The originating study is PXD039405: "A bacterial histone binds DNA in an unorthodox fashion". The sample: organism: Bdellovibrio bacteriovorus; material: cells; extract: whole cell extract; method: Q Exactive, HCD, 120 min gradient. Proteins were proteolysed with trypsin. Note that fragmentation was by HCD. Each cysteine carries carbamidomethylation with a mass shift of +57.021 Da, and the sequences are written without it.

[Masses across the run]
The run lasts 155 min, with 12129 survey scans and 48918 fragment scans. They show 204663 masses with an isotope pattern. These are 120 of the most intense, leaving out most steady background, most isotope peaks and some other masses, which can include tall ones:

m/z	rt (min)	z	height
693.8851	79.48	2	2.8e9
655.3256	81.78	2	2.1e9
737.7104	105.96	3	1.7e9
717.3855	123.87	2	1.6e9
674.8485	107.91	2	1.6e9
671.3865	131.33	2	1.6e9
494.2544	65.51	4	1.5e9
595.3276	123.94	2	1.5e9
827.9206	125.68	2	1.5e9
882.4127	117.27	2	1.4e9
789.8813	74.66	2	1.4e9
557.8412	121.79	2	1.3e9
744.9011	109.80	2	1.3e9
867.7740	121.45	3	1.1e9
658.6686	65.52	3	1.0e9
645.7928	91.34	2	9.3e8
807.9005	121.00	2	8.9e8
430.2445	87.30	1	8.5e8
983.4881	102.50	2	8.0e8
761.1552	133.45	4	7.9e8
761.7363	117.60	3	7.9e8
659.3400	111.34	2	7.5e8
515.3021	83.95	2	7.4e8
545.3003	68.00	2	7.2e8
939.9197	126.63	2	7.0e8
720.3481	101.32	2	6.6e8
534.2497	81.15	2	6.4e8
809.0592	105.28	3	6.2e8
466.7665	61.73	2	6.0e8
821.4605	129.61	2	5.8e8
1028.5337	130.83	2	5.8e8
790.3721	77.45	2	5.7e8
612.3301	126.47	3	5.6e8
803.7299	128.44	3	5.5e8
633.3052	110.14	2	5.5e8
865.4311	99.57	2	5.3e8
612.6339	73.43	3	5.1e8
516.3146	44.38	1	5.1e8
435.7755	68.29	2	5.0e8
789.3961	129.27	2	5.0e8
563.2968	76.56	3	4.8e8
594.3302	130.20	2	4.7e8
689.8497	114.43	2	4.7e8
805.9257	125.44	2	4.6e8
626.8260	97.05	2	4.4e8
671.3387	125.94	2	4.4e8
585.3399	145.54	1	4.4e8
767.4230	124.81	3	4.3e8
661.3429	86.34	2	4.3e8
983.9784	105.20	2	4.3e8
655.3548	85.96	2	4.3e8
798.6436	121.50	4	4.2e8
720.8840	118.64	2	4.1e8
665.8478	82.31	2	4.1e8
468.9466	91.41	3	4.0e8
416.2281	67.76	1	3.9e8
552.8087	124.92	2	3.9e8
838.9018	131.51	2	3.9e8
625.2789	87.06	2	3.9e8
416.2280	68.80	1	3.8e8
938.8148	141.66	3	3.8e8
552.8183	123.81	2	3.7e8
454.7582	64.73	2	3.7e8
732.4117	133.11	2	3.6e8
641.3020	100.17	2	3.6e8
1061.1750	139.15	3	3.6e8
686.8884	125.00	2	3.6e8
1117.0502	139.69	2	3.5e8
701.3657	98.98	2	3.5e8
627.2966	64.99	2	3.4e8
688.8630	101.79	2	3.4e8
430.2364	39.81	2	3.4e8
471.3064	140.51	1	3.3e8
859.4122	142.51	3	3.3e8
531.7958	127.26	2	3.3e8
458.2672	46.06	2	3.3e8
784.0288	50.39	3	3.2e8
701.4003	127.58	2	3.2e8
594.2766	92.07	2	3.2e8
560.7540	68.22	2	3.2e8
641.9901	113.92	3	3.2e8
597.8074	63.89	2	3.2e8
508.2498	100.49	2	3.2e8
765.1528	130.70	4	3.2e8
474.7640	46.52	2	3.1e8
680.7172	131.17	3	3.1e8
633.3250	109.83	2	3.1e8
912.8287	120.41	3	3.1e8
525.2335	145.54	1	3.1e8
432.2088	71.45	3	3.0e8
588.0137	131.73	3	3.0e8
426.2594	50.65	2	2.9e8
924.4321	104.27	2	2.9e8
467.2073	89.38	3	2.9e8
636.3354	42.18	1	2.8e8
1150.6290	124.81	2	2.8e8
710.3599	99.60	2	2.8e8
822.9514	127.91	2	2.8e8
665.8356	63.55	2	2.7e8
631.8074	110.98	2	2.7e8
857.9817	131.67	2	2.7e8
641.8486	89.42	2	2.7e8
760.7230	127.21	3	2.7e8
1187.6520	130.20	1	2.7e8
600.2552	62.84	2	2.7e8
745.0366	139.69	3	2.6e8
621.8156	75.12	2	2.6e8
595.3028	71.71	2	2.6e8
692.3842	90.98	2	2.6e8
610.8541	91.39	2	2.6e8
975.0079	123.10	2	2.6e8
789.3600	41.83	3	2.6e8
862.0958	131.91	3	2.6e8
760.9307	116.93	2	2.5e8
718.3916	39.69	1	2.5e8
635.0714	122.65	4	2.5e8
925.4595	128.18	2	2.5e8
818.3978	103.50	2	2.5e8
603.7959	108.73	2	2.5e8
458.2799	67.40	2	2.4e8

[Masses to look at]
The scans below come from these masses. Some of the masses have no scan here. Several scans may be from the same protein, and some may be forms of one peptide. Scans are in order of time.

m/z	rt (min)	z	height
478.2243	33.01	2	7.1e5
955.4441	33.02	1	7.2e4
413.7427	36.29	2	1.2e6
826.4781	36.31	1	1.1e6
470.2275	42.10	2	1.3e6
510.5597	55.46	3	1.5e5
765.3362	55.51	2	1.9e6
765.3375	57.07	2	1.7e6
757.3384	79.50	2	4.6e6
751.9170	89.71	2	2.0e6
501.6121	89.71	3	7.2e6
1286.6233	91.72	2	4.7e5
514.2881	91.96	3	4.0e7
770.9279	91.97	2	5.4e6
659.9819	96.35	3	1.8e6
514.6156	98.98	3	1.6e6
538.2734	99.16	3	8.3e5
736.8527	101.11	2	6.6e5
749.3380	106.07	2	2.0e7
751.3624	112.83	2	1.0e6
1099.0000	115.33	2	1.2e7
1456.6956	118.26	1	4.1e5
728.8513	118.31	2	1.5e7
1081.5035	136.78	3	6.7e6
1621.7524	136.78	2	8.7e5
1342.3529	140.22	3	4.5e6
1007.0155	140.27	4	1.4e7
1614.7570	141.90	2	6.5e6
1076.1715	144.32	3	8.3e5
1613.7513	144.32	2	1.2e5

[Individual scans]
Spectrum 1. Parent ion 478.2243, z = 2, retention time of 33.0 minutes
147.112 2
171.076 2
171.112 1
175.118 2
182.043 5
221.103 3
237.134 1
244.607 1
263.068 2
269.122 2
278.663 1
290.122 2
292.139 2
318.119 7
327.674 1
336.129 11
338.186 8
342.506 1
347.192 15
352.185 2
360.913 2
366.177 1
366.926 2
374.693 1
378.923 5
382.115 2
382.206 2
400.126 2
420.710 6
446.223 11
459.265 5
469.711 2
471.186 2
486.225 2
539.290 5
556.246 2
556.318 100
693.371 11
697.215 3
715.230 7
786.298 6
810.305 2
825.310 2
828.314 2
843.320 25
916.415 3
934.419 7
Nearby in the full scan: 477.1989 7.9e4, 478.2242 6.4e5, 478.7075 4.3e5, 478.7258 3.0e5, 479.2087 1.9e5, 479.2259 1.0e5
What it could be:
1. DM[+15.9949]HPGNLR (99%)
Labelled peaks:
* 175.118 = y1
* 263.068 = b2
* 269.122 = internal PGN
* 278.663 = y5^2
* 292.139 = internal HPG
* 336.129 = b3-CH4SO
* 347.192 = y6^2
* 382.115 = b3-H2O
* 382.206 = internal PGNL
* 400.126 = b3
* 420.710 = y7^2
* 446.223 = precursor-CH4SO^2
* 459.265 = y4
* 469.711 = precursor-NH3^2
* 539.290 = y5-NH3
* 556.318 = y5
* 693.371 = y6

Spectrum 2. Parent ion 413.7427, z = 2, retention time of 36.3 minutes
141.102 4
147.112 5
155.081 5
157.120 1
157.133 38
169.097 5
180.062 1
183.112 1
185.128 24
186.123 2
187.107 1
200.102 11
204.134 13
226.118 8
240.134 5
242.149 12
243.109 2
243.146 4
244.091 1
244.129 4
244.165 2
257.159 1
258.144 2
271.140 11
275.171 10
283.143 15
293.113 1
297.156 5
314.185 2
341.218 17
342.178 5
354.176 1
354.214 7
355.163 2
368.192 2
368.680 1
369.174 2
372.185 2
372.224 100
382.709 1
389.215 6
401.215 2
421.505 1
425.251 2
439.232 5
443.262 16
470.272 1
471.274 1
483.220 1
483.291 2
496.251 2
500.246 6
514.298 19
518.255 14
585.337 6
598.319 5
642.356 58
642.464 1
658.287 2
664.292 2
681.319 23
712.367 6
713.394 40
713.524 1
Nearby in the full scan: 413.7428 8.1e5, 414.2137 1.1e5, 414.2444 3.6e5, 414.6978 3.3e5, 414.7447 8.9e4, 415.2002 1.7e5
What it could be:
1. IAGAAAPAGK (99%)
Labelled peaks:
* 141.102 = internal AP-CO
* 147.112 = y1
* 157.133 = a2
* 169.097 = internal AP
* 185.128 = b2
* 186.123 = y2-H2O
* 187.107 = y2-NH3
* 200.102 = internal AGA
* 204.134 = y2
* 226.118 = internal PAG
* 240.134 = internal AAP
* 242.149 = b3
* 257.159 = y3-H2O
* 258.144 = y3-NH3
* 271.140 = internal AGAA
* 275.171 = y3
* 297.156 = internal APAG
* 354.214 = y4-H2O
* 372.224 = y4
* 443.262 = y5
* 514.298 = y6
* 585.337 = y7
* 642.356 = y8
* 713.394 = y9

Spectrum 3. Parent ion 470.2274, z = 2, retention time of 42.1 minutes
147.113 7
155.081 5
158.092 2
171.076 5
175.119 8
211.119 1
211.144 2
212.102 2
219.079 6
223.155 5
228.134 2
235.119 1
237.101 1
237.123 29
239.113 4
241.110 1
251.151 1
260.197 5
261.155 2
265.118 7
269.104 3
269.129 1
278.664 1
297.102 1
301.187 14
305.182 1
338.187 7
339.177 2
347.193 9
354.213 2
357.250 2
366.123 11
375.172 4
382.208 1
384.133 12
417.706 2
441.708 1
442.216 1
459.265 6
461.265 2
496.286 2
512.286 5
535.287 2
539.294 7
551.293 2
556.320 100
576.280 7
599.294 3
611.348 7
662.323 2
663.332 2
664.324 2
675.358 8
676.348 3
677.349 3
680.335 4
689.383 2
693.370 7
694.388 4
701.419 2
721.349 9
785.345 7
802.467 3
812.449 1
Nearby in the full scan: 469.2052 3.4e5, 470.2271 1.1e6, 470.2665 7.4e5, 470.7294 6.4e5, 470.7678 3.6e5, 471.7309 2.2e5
Compared with scan 1, the neutral mass is about 15.99 Da lighter. Shared peaks include scan 1's y1, y4, y5, y5^2, y6 and y6^2. Moved by the same mass: that scan's b3 to 384.133.
What it could be:
1. DMHPGNLR (98%)
Labelled peaks:
* 155.081 = internal PG
* 158.092 = y1-NH3
* 175.119 = y1
* 219.079 = a2
* 228.134 = internal NL
* 235.119 = internal HP
* 241.110 = internal MH-CO
* 269.104 = internal MH
* 278.664 = y5^2
* 347.193 = y6^2
* 366.123 = b3-H2O
* 382.208 = internal PGNL
* 384.133 = b3
* 459.265 = y4
* 539.294 = y5-NH3
* 556.320 = y5
* 676.348 = y6-NH3
* 693.370 = y6

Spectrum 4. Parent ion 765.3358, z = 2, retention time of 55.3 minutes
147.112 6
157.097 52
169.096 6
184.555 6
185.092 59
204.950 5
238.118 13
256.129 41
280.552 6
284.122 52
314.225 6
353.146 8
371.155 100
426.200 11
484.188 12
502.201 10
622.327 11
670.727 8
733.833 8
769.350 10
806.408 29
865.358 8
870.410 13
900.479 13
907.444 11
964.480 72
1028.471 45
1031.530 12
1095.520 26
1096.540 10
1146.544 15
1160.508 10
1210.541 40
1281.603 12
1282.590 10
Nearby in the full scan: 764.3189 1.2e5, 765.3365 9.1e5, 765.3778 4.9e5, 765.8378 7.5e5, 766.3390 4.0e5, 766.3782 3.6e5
What it could be:
1. SPADMGTTM[+15.9949]QSM[+15.9949]LK (99%)
Labelled peaks:
* 147.112 = y1
* 157.097 = a2
* 169.096 = internal PA
* 185.092 = b2
* 238.118 = b3-H2O
* 256.129 = b3
* 284.122 = internal PAD
* 353.146 = b4-H2O
* 371.155 = b4
* 484.188 = b5-H2O
* 502.201 = b5
* 622.327 = y5
* 769.350 = y6
* 806.408 = y7-CH4SO
* 870.410 = y7
* 964.480 = y9-CH4SO
* 1028.471 = y9
* 1095.520 = y10-CH4SO
* 1210.541 = y11-CH4SO

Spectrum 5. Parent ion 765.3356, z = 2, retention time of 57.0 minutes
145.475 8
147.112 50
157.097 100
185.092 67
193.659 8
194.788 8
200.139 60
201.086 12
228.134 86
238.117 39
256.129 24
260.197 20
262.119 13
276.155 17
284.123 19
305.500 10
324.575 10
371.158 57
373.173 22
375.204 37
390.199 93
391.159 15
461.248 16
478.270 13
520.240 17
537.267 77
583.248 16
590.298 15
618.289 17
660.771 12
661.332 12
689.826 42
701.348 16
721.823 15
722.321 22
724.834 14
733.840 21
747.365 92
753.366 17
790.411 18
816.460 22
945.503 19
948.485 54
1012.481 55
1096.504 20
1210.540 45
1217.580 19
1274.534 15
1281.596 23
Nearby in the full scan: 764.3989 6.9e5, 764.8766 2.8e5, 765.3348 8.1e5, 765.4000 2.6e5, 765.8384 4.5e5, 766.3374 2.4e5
The same precursor as scan 4, but 2 min later. A modification may sit on another residue here, which would move the fragments between the two sites. The peaks in common include scan 4's b2, b3, b4 and y1.
What it could be:
1. SPADM[+15.9949]GTTM[+15.9949]QSMLK (95%)
Labelled peaks:
* 147.112 = y1
* 157.097 = a2
* 185.092 = b2
* 228.134 = a3
* 238.117 = b3-H2O
* 256.129 = b3
* 260.197 = y2
* 284.123 = internal PAD
* 371.158 = b4
* 461.248 = y4-NH3
* 478.270 = y4
* 689.826 = y13-CH4SO^2
* 721.823 = y13^2
* 722.321 = y13^2 isotope
* 753.366 = y6
* 790.411 = y7-CH4SO
* 948.485 = y9-CH4SO
* 1012.481 = y9
* 1210.540 = y11-CH4SO
* 1274.534 = y11

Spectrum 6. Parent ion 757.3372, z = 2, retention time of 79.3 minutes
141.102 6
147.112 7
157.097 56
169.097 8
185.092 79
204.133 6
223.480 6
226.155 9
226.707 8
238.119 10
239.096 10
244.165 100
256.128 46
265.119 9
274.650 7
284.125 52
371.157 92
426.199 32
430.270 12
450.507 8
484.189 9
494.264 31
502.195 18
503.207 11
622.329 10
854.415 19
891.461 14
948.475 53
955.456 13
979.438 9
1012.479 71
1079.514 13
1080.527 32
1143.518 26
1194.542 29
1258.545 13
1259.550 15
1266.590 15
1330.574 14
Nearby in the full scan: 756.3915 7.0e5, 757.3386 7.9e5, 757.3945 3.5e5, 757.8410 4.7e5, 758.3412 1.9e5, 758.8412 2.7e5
Compared with scan 5, the neutral mass is about 16.00 Da lighter. Shared peaks include that scan's b2, b3, b4, y1 and y9. Moved by the same mass: that scan's y11 to 1258.545.
What it could be:
1. SPADMGTTMQSM[+15.9949]LK (98%)
Labelled peaks:
* 141.102 = internal PA-CO
* 147.112 = y1
* 157.097 = a2
* 169.097 = internal PA
* 185.092 = b2
* 238.119 = b3-H2O
* 256.128 = b3
* 284.125 = internal PAD
* 371.157 = b4
* 484.189 = b5-H2O
* 494.264 = y4
* 502.195 = b5
* 854.415 = y7
* 891.461 = y8-CH4SO
* 948.475 = y9-CH4SO
* 955.456 = y8
* 1012.479 = y9
* 1079.514 = y10-CH4SO
* 1143.518 = y10
* 1194.542 = y11-CH4SO
* 1258.545 = y11
* 1259.550 = y11 isotope

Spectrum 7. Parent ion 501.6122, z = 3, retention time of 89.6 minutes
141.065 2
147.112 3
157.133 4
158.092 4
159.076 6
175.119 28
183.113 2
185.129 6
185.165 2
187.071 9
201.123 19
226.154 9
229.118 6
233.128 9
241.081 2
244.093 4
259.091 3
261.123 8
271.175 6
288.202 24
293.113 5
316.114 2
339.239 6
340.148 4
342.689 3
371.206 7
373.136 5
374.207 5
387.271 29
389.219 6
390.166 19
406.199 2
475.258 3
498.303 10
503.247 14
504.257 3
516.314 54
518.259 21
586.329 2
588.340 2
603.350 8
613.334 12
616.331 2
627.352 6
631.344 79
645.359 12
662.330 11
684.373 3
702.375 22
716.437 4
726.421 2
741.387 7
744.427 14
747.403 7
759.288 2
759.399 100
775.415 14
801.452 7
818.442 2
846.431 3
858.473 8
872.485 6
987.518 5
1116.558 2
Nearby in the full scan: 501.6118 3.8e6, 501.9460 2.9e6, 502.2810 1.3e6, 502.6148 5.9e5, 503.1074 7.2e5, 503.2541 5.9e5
What it could be:
1. KPYELLGGEEVLR (99%)
Labelled peaks:
* 158.092 = y1-NH3
* 159.076 = internal GE-CO
* 175.119 = y1
* 187.071 = internal GE
* 201.123 = internal EV-CO
* 226.154 = b2
* 229.118 = internal EV
* 233.128 = internal PY-CO
* 241.081 = internal EE-H2O
* 244.093 = internal GGE
* 259.091 = internal EE
* 261.123 = internal PY
* 271.175 = y2-NH3
* 288.202 = y2
* 293.113 = internal YE
* 316.114 = internal GEE
* 342.689 = y6-H2O^2
* 371.206 = b3-H2O
* 373.136 = internal GGEE
* 387.271 = y3
* 389.219 = b3
* 390.166 = internal PYE
* 406.199 = internal YEL
* 498.303 = y4-H2O
* 503.247 = internal PYEL
* 516.314 = y4
* 518.259 = b4
* 603.350 = a5
* 613.334 = b5-H2O
* 616.331 = internal PYELL
* 627.352 = y5-H2O
* 631.344 = b5
* 645.359 = y5
* 684.373 = y6-H2O
* 702.375 = y6
* 716.437 = a6
* 726.421 = b6-H2O
* 741.387 = y7-H2O
* 744.427 = b6
* 759.399 = y7
* 801.452 = b7
* 858.473 = b8
* 872.485 = y8
* 987.518 = b9
* 1116.558 = b10

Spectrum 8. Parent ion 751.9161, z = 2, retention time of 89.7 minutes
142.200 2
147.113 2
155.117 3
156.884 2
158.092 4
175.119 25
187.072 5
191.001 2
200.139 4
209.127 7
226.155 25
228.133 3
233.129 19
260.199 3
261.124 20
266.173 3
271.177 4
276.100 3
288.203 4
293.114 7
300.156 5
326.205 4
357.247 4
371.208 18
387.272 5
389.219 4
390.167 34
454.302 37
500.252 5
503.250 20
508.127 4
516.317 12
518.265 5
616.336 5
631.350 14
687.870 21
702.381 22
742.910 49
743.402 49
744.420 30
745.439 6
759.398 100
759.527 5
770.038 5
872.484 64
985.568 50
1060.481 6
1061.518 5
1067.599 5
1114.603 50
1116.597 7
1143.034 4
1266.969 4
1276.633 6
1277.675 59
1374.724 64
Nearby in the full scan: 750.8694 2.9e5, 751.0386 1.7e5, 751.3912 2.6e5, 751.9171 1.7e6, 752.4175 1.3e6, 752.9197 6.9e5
The same neutral mass as scan 7, at another charge and at about the same time. The peaks in common include that scan's b6, y1, y2, y3, y4, y6, y7 and y8.
What it could be:
1. KPYELLGGEEVLR (99%)
Labelled peaks:
* 158.092 = y1-NH3
* 175.119 = y1
* 187.072 = internal GE
* 209.127 = b2-NH3
* 226.155 = b2
* 228.133 = internal LGG
* 233.129 = internal PY-CO
* 261.124 = internal PY
* 271.177 = y2-NH3
* 288.203 = y2
* 293.114 = internal YE
* 371.208 = b3-H2O
* 387.272 = y3
* 389.219 = b3
* 390.167 = internal PYE
* 500.252 = b4-H2O
* 503.250 = internal PYEL
* 516.317 = y4
* 518.265 = b4
* 616.336 = internal PYELL
* 631.350 = b5
* 687.870 = y12^2
* 702.381 = y6
* 742.910 = precursor-H2O^2
* 743.402 = precursor-NH3^2
* 744.420 = b6
* 759.398 = y7
* 872.484 = y8
* 985.568 = y9
* 1114.603 = y10
* 1277.675 = y11
* 1374.724 = y12

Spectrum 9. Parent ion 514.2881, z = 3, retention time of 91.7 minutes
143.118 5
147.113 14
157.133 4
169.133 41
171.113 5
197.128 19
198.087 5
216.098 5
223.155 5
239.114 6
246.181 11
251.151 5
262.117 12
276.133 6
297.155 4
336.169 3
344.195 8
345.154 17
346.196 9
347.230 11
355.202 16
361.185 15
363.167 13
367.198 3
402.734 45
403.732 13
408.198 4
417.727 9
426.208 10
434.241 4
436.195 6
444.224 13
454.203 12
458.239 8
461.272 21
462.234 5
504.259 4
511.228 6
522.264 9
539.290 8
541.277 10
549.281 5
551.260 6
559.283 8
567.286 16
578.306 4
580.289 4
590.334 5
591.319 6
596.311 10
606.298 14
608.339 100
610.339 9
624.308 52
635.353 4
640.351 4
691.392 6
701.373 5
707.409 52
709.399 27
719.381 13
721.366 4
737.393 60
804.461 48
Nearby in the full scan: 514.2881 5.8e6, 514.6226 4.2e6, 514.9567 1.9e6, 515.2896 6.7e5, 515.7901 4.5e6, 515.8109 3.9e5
What it could be:
1. GGTTHIGLPVFNTVK (99%)
Labelled peaks:
* 143.118 = internal IG-CO
* 147.113 = y1
* 169.133 = internal PV-CO
* 171.113 = internal IG
* 197.128 = internal PV
* 198.087 = b3-H2O
* 216.098 = b3
* 223.155 = internal HI-CO
* 239.114 = internal TH
* 246.181 = y2
* 251.151 = internal HI
* 262.117 = internal FN
* 344.195 = internal PVF
* 345.154 = internal FNT-H2O
* 347.230 = y3
* 361.185 = internal VFN
* 363.167 = internal FNT
* 402.734 = y7^2
* 417.727 = b9^2
* 426.208 = a5
* 436.195 = b5-H2O
* 454.203 = b5
* 458.239 = internal PVFN
* 461.272 = y4
* 462.234 = internal VFNT
* 539.290 = a6
* 549.281 = b6-H2O
* 559.283 = internal PVFNT
* 567.286 = b6
* 590.334 = y5-H2O
* 591.319 = y5-NH3
* 596.311 = a7
* 606.298 = b7-H2O
* 608.339 = y5
* 624.308 = b7
* 707.409 = y6
* 709.399 = a8
* 719.381 = b8-H2O
* 737.393 = b8
* 804.461 = y7

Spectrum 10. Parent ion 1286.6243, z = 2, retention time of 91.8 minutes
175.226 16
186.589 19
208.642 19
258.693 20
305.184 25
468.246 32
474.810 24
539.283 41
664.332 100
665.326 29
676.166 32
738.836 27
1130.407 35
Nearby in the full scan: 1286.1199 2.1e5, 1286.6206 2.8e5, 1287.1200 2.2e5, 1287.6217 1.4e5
What it could be:
1. VICQGFTGAQGTFHSEQALAYGTK selected as M+1 (40%)
2. VICQGFTGAQGTFHSEQAIAYGTK selected as M+1 (20%)
The I/L forms fit the peaks equally well.
Labelled peaks for the leading candidate:
* 305.184 = y3
* 468.246 = y4
* 539.283 = y5

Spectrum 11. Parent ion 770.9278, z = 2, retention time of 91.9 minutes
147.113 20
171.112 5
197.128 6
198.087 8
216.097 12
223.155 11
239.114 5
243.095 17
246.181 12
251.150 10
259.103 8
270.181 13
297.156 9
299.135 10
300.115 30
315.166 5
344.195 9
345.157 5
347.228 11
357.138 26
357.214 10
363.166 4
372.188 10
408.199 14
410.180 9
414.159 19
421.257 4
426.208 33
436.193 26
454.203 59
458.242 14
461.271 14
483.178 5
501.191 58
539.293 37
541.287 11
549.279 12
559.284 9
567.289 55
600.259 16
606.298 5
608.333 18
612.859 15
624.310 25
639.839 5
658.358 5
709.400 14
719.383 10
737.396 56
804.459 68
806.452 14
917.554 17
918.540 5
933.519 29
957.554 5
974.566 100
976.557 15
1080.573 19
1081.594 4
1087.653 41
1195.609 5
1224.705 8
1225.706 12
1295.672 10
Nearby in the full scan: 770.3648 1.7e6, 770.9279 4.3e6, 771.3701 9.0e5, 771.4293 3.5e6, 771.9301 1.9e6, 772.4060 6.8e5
Same neutral mass as scan 9, at another charge and at about the same time. Recurring here: scan 9's b7, b8, y1, y2, y3, y4, y5 and y7.
What it could be:
1. GGTTHIGLPVFNTVK (99%)
Labelled peaks:
* 147.113 = y1
* 171.112 = internal IG
* 197.128 = internal PV
* 198.087 = b3-H2O
* 216.097 = b3
* 223.155 = internal HI-CO
* 239.114 = internal TH
* 246.181 = y2
* 251.150 = internal HI
* 297.156 = internal NTV-H2O
* 299.135 = b4-H2O
* 315.166 = internal NTV
* 344.195 = internal PVF
* 345.157 = internal FNT-H2O
* 347.228 = y3
* 363.166 = internal FNT
* 421.257 = internal HIGL
* 426.208 = a5
* 436.193 = b5-H2O
* 454.203 = b5
* 458.242 = internal PVFN
* 461.271 = y4
* 539.293 = a6
* 549.279 = b6-H2O
* 559.284 = internal PVFNT
* 567.289 = b6
* 606.298 = b7-H2O
* 608.333 = y5
* 612.859 = y11^2
* 624.310 = b7
* 658.358 = internal PVFNTV
* 709.400 = a8
* 719.383 = b8-H2O
* 737.396 = b8
* 804.459 = y7
* 917.554 = y8
* 933.519 = b10
* 974.566 = y9
* 1080.573 = b11
* 1087.653 = y10
* 1224.705 = y11
* 1225.706 = y11 isotope
* 1295.672 = b13

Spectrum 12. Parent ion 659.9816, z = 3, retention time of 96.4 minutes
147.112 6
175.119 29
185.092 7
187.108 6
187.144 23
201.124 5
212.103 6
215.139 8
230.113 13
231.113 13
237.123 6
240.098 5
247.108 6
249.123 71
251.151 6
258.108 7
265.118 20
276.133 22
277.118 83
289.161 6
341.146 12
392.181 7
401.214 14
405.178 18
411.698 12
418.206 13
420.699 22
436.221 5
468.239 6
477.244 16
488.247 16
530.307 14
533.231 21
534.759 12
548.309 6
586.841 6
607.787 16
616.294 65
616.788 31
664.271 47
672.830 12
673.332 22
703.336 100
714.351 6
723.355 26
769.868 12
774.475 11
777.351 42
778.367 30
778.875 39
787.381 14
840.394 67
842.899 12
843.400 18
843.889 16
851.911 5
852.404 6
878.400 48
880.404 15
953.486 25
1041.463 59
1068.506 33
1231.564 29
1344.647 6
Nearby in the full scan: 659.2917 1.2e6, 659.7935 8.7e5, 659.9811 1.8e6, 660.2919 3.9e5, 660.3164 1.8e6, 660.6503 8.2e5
What it could be:
1. GAFEQTLYDLHSGASPER (99%)
Labelled peaks:
* 175.119 = y1
* 185.092 = internal SP
* 187.144 = internal TL-CO
* 212.103 = internal QT-H2O
* 215.139 = internal TL
* 230.113 = internal QT
* 240.098 = internal EQ-H2O
* 251.151 = internal LH
* 258.108 = internal EQ
* 276.133 = b3
* 392.181 = internal LYD
* 401.214 = y3
* 405.178 = b4
* 411.698 = y8-H2O^2
* 420.699 = y8^2
* 468.239 = y9-H2O^2
* 477.244 = y9^2
* 488.247 = y4
* 533.231 = b5
* 534.759 = y10^2
* 607.787 = y11-NH3^2
* 616.294 = y6
* 672.830 = y12^2
* 703.336 = y7
* 714.351 = y13-H2O^2
* 723.355 = y13^2
* 778.367 = y14-H2O^2
* 778.875 = y14-NH3^2
* 787.381 = y14^2
* 840.394 = y8
* 842.899 = y15-H2O^2
* 843.400 = y15-NH3^2
* 851.911 = y15^2
* 953.486 = y9
* 1068.506 = y10
* 1231.564 = y11
* 1344.647 = y12
Probably mixed in: FEYTLMDENR/2 at m/z 659.29, with b2 277.118, y2 289.161, y3 418.206, y5 664.271, y6 777.351, y7 878.400, y8 1041.463

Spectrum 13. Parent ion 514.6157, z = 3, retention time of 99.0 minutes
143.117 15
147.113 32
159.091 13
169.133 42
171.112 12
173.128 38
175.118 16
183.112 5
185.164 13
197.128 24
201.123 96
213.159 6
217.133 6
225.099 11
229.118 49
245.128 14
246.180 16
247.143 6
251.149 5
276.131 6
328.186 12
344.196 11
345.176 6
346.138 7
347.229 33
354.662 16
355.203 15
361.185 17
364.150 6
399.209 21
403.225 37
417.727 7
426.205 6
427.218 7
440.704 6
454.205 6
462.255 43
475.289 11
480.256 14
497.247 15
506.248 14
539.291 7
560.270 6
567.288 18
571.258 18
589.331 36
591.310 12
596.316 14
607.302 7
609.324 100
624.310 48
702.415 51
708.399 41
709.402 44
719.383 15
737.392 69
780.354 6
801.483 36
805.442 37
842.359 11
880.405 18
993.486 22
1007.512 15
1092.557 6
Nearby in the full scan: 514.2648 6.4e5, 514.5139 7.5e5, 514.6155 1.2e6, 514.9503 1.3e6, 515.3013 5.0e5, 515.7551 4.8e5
Against scan 9, the neutral mass is about 0.98 Da heavier. Shared peaks include that scan's b5, b6, b7, b8, b9^2, y1, y2 and y3. Moved by the same mass, divided by the ion's charge: scan 9's y4 to 462.255, y5 to 609.324, y6 to 708.399, y7 to 805.442, y7^2 to 403.225.
What it could be:
1. GGTTHIGLPVFN[+0.9840]TVK (99%)
Labelled peaks:
* 147.113 = y1
* 246.180 = y2
* 344.196 = internal PVF
* 346.138 = internal FN[+0.9840]T-H2O
* 347.229 = y3
* 364.150 = internal FN[+0.9840]T
* 403.225 = y7^2
* 417.727 = b9^2
* 454.205 = b5
* 462.255 = y4
* 539.291 = a6
* 560.270 = internal PVFN[+0.9840]T
* 567.288 = b6
* 591.310 = y5-H2O
* 596.316 = a7
* 609.324 = y5
* 624.310 = b7
* 708.399 = y6
* 709.402 = a8
* 719.383 = b8-H2O
* 737.392 = b8
* 805.442 = y7

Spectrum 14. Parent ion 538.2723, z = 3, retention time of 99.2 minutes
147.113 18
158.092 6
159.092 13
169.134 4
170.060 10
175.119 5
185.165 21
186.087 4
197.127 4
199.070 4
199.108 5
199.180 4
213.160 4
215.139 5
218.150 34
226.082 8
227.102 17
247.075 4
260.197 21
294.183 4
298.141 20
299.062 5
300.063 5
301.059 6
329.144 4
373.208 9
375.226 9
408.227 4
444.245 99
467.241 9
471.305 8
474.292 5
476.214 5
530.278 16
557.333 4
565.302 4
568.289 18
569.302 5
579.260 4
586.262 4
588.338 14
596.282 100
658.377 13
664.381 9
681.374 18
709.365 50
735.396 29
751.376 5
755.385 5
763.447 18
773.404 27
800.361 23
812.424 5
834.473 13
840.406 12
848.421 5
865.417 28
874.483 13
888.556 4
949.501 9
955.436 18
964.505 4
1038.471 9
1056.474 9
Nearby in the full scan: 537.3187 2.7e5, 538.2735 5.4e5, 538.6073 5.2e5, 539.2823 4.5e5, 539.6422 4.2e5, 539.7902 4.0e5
What it could be:
1. RFYEIMDTIPEAK (99%)
Labelled peaks:
* 147.113 = y1
* 197.127 = internal TI-H2O
* 199.108 = internal PE-CO
* 215.139 = internal TI
* 218.150 = y2
* 227.102 = internal PE
* 247.075 = internal MD
* 298.141 = internal PEA
* 444.245 = y4
* 467.241 = b3
* 557.333 = y5
* 568.289 = a4
* 579.260 = b4-NH3
* 596.282 = b4
* 658.377 = y6
* 681.374 = a5
* 709.365 = b5
* 755.385 = y7-H2O
* 773.404 = y7
* 840.406 = b6
* 955.436 = b7
* 1038.471 = b8-H2O
* 1056.474 = b8

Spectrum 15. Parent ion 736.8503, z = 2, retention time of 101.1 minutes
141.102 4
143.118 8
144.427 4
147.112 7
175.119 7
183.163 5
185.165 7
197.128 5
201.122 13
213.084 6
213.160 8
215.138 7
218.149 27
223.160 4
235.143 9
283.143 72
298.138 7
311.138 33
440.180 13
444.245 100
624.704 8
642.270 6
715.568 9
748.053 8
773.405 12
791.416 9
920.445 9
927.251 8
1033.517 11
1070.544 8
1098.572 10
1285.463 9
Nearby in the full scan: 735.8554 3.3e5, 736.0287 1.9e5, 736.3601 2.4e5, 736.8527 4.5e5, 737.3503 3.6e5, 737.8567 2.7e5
Compared with scan 14, this peptide measures about 140.11 Da lighter. The peaks in common include scan 14's y1, y2, y4 and y7.
What it could be:
1. FYEIM[+15.9949]DTIPEAK (99%)
Labelled peaks:
* 147.112 = y1
* 197.128 = internal TI-H2O
* 201.122 = y2-NH3
* 215.138 = internal TI
* 218.149 = y2
* 283.143 = a2
* 298.138 = internal PEA
* 311.138 = b2
* 440.180 = b3
* 444.245 = y4
* 773.405 = y7
* 920.445 = y8
* 1033.517 = y9

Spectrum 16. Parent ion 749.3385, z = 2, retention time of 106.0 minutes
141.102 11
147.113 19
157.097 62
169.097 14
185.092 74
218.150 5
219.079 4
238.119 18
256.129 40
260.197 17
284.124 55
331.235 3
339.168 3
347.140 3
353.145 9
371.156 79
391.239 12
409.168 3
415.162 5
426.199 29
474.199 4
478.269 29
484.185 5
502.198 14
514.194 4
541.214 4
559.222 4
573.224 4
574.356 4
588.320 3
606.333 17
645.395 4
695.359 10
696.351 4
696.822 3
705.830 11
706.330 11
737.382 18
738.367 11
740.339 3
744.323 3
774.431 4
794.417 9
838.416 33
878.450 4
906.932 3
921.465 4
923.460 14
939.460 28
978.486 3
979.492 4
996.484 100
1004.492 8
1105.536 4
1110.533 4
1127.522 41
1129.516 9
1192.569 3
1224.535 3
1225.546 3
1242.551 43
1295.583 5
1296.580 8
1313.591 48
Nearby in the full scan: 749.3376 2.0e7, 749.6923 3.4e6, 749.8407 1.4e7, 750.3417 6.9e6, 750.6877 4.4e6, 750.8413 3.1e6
Compared with scan 6, the neutral mass is about 16.00 Da lighter. The peaks in common include scan 6's b2, b3, b4, b5 and y1. Shifted by that mass: that scan's y4 to 478.269, y7 to 838.416, y8 to 939.460, y9 to 996.484, y10 to 1127.522.
What it could be:
1. SPADMGTTMQSMLK (99%)
Labelled peaks:
* 141.102 = internal PA-CO
* 147.113 = y1
* 157.097 = a2
* 169.097 = internal PA
* 185.092 = b2
* 219.079 = internal SM
* 238.119 = b3-H2O
* 256.129 = b3
* 260.197 = y2
* 284.124 = internal PAD
* 347.140 = internal MQS
* 353.145 = b4-H2O
* 371.156 = b4
* 391.239 = y3
* 415.162 = internal PADM
* 474.199 = a5
* 478.269 = y4
* 484.185 = b5-H2O
* 502.198 = b5
* 559.222 = b6
* 588.320 = y5-H2O
* 606.333 = y5
* 696.822 = y13-H2O^2
* 705.830 = y13^2
* 706.330 = y13^2 isotope
* 740.339 = precursor-H2O^2
* 838.416 = y7
* 939.460 = y8
* 996.484 = y9
* 1127.522 = y10
* 1224.535 = y11-H2O
* 1225.546 = y11-H2O isotope
* 1242.551 = y11
* 1295.583 = y12-H2O
* 1296.580 = y12-H2O isotope
* 1313.591 = y12

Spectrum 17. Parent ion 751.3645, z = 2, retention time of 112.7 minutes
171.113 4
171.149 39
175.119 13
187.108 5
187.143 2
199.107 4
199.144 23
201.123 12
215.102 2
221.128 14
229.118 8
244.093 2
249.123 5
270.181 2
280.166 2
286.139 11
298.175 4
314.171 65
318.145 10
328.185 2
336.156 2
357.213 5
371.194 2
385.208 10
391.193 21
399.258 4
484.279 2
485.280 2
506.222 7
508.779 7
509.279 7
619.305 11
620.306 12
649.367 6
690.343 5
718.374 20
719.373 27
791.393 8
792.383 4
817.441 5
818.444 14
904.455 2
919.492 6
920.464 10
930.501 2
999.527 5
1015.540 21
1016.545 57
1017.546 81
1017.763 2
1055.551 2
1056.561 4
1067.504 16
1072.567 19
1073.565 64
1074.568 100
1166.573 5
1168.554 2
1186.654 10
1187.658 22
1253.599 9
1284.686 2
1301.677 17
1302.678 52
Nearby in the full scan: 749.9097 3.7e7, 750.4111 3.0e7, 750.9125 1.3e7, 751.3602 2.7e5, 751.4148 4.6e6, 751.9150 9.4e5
What it could be:
1. TFSVFETGESLER (90%)
Labelled peaks:
* 175.119 = y1
* 221.128 = a2
* 249.123 = b2
* 318.145 = b3-H2O
* 336.156 = b3
* 690.343 = y6
* 791.393 = y7
* 1067.504 = y9
* 1166.573 = y10
* 1253.599 = y11
Probably mixed in: VVDLGPTVVLDSER/2 at m/z 749.91, with b2 199.144, b3 314.171, y3 391.193, b5 484.279, y4 506.222, y5 619.305, y6 718.374, y7 817.441, y9 1015.540, y10 1072.567

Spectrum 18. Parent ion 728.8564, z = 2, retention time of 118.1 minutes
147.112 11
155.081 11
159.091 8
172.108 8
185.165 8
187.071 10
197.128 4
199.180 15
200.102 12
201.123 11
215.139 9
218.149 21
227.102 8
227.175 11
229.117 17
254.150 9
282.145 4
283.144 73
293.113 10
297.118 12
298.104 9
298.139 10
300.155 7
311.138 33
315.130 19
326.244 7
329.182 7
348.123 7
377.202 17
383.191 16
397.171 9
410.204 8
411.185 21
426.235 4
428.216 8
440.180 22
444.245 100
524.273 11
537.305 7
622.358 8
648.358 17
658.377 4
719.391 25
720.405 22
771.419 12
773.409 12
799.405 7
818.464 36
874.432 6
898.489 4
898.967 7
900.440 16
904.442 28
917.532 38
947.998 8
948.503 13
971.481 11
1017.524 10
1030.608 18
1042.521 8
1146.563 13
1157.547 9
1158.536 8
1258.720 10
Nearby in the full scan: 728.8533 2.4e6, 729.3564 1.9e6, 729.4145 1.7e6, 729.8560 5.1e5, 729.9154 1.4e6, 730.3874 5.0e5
Compared with scan 15, the neutral mass is about 15.99 Da lighter. Recurring here: that scan's b2, b3, y1, y2, y4 and y7. Moved by the same mass: scan 15's y8 to 904.442, y9 to 1017.524.
What it could be:
1. FYEIMDTIPEAK (99%)
Labelled peaks:
* 147.112 = y1
* 201.123 = y2-NH3
* 218.149 = y2
* 283.144 = a2
* 298.139 = internal PEA
* 311.138 = b2
* 329.182 = y3-H2O
* 348.123 = internal MDT
* 426.235 = y4-H2O
* 440.180 = b3
* 444.245 = y4
* 658.377 = y6
* 773.409 = y7
* 904.442 = y8
* 1017.524 = y9
* 1146.563 = y10
Probably mixed in: QADLLVVAGTITEK/2 at m/z 729.42, with b2 200.102, b3 315.130, y3 377.202, b4 428.216, y6 648.358, y7 719.391, y8 818.464, y9 917.532, y10 1030.608, y12 1258.720

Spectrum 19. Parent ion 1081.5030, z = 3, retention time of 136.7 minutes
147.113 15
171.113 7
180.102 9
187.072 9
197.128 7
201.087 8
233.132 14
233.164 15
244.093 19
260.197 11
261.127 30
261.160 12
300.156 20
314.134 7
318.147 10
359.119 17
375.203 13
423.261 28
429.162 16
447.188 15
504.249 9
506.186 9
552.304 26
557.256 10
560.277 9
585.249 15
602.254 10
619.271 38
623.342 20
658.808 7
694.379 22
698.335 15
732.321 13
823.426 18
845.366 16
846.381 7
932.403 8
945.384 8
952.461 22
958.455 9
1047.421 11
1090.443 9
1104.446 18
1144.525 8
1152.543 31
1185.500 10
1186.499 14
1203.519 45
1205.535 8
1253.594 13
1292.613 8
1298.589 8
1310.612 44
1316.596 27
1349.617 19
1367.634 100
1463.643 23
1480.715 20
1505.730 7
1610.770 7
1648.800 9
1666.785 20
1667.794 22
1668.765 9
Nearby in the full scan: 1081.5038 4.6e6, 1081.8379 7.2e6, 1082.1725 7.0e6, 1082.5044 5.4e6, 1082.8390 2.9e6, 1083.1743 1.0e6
What it could be:
1. LFNEDPDTDGVIM[+15.9949]IGEIGGTAEEEAAEYIK (99%)
Labelled peaks:
* 147.113 = y1
* 171.113 = internal IG
* 187.072 = internal GE
* 201.087 = internal AE
* 233.132 = internal IM[+15.9949]-CO
* 233.164 = a2
* 244.093 = internal NE
* 260.197 = y2
* 261.127 = internal IM[+15.9949]
* 261.160 = b2
* 300.156 = internal IGE
* 314.134 = internal PDT
* 318.147 = internal M[+15.9949]IG
* 359.119 = internal NED
* 375.203 = b3
* 423.261 = y3
* 429.162 = internal DPDT
* 447.188 = internal M[+15.9949]IGE
* 504.249 = b4
* 506.186 = internal FNED
* 552.304 = y4
* 585.249 = internal PDTDGV
* 602.254 = b5-NH3
* 619.271 = b5
* 623.342 = y5
* 694.379 = y6
* 823.426 = y7
* 932.403 = b8
* 952.461 = y8
* 1047.421 = b9
* 1104.446 = b10
* 1152.543 = y10
* 1185.500 = b11-H2O
* 1186.499 = b11-NH3
* 1203.519 = b11
* 1253.594 = y11
* 1292.613 = y12-H2O
* 1298.589 = b12-H2O
* 1310.612 = y12
* 1316.596 = b12
* 1349.617 = y13-H2O
* 1367.634 = y13
* 1463.643 = b13
* 1480.715 = y14
* 1666.785 = y16
* 1667.794 = y16 isotope

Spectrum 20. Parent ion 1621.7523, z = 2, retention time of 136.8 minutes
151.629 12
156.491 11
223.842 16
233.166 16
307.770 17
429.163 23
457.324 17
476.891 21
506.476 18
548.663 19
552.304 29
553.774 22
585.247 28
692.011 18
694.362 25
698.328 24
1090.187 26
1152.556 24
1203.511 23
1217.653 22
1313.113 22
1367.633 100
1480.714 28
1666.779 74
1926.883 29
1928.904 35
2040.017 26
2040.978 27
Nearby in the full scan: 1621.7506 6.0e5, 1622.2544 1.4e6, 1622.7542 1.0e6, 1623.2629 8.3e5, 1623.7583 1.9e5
The same neutral mass as scan 19, in a different charge state and at about the same time. The peaks in common include that scan's b11, y4, y10, y13, y14 and y16.
What it could be:
1. LFNEDPDTDGVIM[+15.9949]IGEIGGTAEEEAAEYIK (60%)
Labelled peaks:
* 233.166 = a2
* 429.163 = internal DPDT
* 552.304 = y4
* 698.328 = b6-H2O
* 1152.556 = y10
* 1203.511 = b11
* 1367.633 = y13
* 1480.714 = y14
* 1666.779 = y16
* 1926.883 = y18
* 2040.017 = y19

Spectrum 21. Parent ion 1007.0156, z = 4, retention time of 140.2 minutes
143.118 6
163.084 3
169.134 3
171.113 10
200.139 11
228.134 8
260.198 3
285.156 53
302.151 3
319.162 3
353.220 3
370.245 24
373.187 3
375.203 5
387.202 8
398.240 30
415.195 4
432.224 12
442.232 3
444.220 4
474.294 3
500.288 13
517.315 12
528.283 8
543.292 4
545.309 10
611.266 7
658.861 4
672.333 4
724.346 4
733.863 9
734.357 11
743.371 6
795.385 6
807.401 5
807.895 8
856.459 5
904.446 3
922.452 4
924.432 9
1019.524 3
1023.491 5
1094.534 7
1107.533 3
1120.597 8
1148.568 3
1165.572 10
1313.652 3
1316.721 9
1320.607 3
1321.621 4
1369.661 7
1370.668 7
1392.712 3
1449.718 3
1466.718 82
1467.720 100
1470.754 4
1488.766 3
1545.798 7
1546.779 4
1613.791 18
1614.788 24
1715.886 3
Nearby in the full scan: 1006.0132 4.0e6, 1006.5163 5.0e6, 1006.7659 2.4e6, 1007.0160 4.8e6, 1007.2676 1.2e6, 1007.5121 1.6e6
What it could be:
1. SGTLTYEAVGQLTALGIGQSTCVGIGGDPVNGTNFIDVLK selected as M+2 (85%)
Labelled peaks:
* 260.198 = y2
* 442.232 = b5-H2O
* 474.294 = y4
* 658.861 = y12^2
* 904.446 = b9-H2O
* 922.452 = b9
* 1107.533 = b11
* 1120.597 = y10
* 1165.572 = y23-H2O^2
* 1316.721 = y12
* 1392.712 = b14
* 1470.754 = y14-H2O
* 1488.766 = y14
* 1545.798 = y15
* 1715.886 = y17

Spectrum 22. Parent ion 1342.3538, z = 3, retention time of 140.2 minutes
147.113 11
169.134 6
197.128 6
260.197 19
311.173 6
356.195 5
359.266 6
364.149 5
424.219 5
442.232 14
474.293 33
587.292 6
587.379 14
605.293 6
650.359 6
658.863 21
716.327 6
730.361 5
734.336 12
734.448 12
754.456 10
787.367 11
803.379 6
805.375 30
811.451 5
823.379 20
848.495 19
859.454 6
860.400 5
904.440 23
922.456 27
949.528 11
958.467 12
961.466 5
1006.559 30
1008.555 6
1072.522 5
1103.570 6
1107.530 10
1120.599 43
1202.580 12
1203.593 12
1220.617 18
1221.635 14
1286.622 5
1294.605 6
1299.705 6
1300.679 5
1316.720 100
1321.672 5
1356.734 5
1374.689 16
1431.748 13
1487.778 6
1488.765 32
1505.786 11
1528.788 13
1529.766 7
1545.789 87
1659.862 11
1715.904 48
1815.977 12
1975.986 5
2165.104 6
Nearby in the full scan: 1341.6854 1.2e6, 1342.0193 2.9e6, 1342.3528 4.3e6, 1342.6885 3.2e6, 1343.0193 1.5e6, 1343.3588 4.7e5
What it could be:
1. SGTLTYEAVGQLTALGIGQSTCVGIGGDPVNGTNFIDVLK selected as M+2 (98%)
Labelled peaks:
* 147.113 = y1
* 169.134 = internal PV-CO
* 197.128 = internal PV
* 260.197 = y2
* 311.173 = internal PVN
* 356.195 = internal AVGQ
* 359.266 = y3
* 364.149 = internal YEA
* 442.232 = b5-H2O
* 474.293 = y4
* 587.379 = y5
* 605.293 = b6-H2O
* 650.359 = y12-NH3^2
* 658.863 = y12^2
* 734.336 = b7-H2O
* 734.448 = y6
* 805.375 = b8-H2O
* 823.379 = b8
* 848.495 = y7
* 904.440 = b9-H2O
* 922.456 = b9
* 949.528 = y8
* 961.466 = b10-H2O
* 1006.559 = y9
* 1103.570 = y10-NH3
* 1107.530 = b11
* 1120.599 = y10
* 1203.593 = b12-NH3
* 1220.617 = b12
* 1299.705 = y12-NH3
* 1316.720 = y12
* 1321.672 = b13
* 1374.689 = b14-H2O
* 1431.748 = y13
* 1487.778 = b15-H2O
* 1488.765 = y14
* 1505.786 = b15
* 1545.789 = y15
* 1715.904 = y17

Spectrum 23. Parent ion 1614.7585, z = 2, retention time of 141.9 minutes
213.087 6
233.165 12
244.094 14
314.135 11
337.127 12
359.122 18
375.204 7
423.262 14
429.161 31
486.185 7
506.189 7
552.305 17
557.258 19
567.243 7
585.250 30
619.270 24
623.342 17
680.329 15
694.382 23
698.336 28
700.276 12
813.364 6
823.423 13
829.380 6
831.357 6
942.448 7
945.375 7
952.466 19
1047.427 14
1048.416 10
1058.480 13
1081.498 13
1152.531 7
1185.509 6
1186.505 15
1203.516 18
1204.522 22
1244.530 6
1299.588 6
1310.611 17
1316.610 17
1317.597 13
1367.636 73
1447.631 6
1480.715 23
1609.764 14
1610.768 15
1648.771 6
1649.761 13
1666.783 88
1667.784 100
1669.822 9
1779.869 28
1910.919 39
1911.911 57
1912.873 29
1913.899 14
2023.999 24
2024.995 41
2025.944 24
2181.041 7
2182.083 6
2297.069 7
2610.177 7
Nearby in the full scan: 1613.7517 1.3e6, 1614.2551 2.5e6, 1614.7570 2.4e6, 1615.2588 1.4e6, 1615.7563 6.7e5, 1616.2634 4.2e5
What it could be:
1. LFNEDPDTDGVIMIGEIGGTAEEEAAEYIK selected as M+2 (99%)
Labelled peaks:
* 213.087 = internal DP
* 233.165 = a2
* 244.094 = internal NE
* 314.135 = internal PDT
* 359.122 = internal NED
* 375.204 = b3
* 423.262 = y3
* 429.161 = internal DPDT
* 486.185 = internal PDTDG
* 506.189 = internal FNED
* 552.305 = y4
* 585.250 = internal PDTDGV
* 619.270 = b5
* 623.342 = y5
* 694.382 = y6
* 823.423 = y7
* 831.357 = b7
* 952.466 = y8
* 1047.427 = b9
* 1081.498 = y9
* 1152.531 = y10
* 1185.509 = b11-H2O
* 1186.505 = b11-NH3
* 1203.516 = b11
* 1204.522 = b11 isotope
* 1299.588 = b12-NH3
* 1310.611 = y12
* 1316.610 = b12
* 1367.636 = y13
* 1447.631 = b13
* 1480.715 = y14
* 1609.764 = y15
* 1610.768 = y15 isotope
* 1648.771 = y16-H2O
* 1649.761 = y16-NH3
* 1666.783 = y16
* 1667.784 = y16 isotope
* 1779.869 = y17
* 1910.919 = y18
* 1911.911 = y18 isotope
* 2023.999 = y19
* 2024.995 = y19 isotope

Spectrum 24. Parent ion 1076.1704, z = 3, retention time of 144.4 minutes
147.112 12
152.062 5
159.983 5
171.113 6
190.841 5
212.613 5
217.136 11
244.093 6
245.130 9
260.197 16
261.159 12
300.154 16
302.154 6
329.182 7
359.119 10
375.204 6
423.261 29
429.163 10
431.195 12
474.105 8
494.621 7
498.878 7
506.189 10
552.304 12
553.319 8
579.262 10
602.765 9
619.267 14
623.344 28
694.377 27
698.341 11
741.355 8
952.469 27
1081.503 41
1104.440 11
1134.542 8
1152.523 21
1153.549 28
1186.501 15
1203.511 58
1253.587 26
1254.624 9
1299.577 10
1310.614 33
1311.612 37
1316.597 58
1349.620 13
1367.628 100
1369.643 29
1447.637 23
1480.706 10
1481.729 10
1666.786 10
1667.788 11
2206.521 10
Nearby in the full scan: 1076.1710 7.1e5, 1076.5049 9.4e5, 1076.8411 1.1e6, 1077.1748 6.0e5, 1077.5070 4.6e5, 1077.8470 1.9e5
Relative to scan 19, the neutral mass is about 16.00 Da lighter. The peaks in common include scan 19's y6, y8, y10, y11, y12, y13, y14 and y16. Shifted by that mass: scan 19's b13 to 1447.637.
What it could be:
1. LFNEDPDTDGVIMIGEIGGTAEEEAAEYIK (99%)
Labelled peaks:
* 147.112 = y1
* 171.113 = internal IG
* 217.136 = internal IM-CO
* 244.093 = internal NE
* 245.130 = internal IM
* 260.197 = y2
* 261.159 = b2
* 300.154 = internal IGE
* 302.154 = internal MIG
* 329.182 = internal IGGT
* 359.119 = internal NED
* 375.204 = b3
* 423.261 = y3
* 429.163 = internal DPDT
* 431.195 = internal MIGE
* 506.189 = internal FNED
* 552.304 = y4
* 619.267 = b5
* 623.344 = y5
* 694.377 = y6
* 952.469 = y8
* 1081.503 = y9
* 1104.440 = b10
* 1134.542 = y10-H2O
* 1152.523 = y10
* 1186.501 = b11-NH3
* 1203.511 = b11
* 1253.587 = y11
* 1299.577 = b12-NH3
* 1310.614 = y12
* 1311.612 = y12 isotope
* 1316.597 = b12
* 1349.620 = y13-H2O
* 1367.628 = y13
* 1447.637 = b13
* 1480.706 = y14
* 1666.786 = y16
* 1667.788 = y16 isotope

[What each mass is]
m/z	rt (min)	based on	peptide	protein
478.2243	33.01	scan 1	DM[+15.9949]HPGNLR	Putative globin (Q6MJX8)
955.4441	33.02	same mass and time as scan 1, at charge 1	DM[+15.9949]HPGNLR	Putative globin (Q6MJX8)
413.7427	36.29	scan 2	IAGAAAPAGK	sucD
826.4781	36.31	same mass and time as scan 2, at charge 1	IAGAAAPAGK	sucD
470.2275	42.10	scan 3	DMHPGNLR	Putative globin (Q6MJX8)
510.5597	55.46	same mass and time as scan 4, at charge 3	SPADMGTTM[+15.9949]QSM[+15.9949]LK	sucD
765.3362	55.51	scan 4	SPADMGTTM[+15.9949]QSM[+15.9949]LK	sucD
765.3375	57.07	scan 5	SPADM[+15.9949]GTTM[+15.9949]QSMLK	sucD
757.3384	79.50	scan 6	SPADMGTTMQSM[+15.9949]LK	sucD
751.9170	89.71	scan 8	KPYELLGGEEVLR	Putative globin (Q6MJX8)
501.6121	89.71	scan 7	KPYELLGGEEVLR	Putative globin (Q6MJX8)
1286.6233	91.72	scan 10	VICQGFTGAQGTFHSEQALAYGTK selected as M+1 (only a guess)	sucD, if the peptide is right
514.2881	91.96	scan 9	GGTTHIGLPVFNTVK	sucD
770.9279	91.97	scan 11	GGTTHIGLPVFNTVK	sucD
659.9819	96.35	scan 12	GAFEQTLYDLHSGASPER	ydiU
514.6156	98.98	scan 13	GGTTHIGLPVFN[+0.9840]TVK	sucD
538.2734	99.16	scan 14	RFYEIMDTIPEAK	Putative globin (Q6MJX8)
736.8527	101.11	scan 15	FYEIM[+15.9949]DTIPEAK	Putative globin (Q6MJX8)
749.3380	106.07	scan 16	SPADMGTTMQSMLK	sucD
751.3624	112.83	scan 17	TFSVFETGESLER	ydiU
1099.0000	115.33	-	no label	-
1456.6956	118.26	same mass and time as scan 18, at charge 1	FYEIMDTIPEAK	Putative globin (Q6MJX8)
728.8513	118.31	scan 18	FYEIMDTIPEAK	Putative globin (Q6MJX8)
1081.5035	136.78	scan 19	LFNEDPDTDGVIM[+15.9949]IGEIGGTAEEEAAEYIK	sucD
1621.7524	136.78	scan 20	LFNEDPDTDGVIM[+15.9949]IGEIGGTAEEEAAEYIK (uncertain)	sucD, if the peptide is right
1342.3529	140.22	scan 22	SGTLTYEAVGQLTALGIGQSTCVGIGGDPVNGTNFIDVLK selected as M+2	sucD
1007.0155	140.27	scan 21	SGTLTYEAVGQLTALGIGQSTCVGIGGDPVNGTNFIDVLK selected as M+2	sucD
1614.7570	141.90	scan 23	LFNEDPDTDGVIMIGEIGGTAEEEAAEYIK selected as M+2	sucD
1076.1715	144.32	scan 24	LFNEDPDTDGVIMIGEIGGTAEEEAAEYIK	sucD
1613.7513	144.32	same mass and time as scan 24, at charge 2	LFNEDPDTDGVIMIGEIGGTAEEEAAEYIK	sucD

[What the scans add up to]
- Scans 1, 3, 7, 8, 14, 15 and 18: 4 peptides of Putative globin (Bd2638, Q6MJX8). These scans cover residues 6-18, 23-35 and 39-46 of its 137 residues.
- Scans 2, 4, 5, 6, 9, 11, 13, 16, 19, 21, 22, 23 and 24: 5 peptides of Succinate--CoA ligase [ADP-forming] subunit alpha (sucD, Q6MGW0). These scans cover residues 44-58, 154-223, 234-243 and 276-289 of its 290 residues. Scans 10 and 20 may belong here too.
- Scans 12 and 17: 2 peptides of Protein nucleotidyltransferase YdiU (ydiU, Q6MM45). These scans cover residues 177-189 and 400-417 of its 499 residues.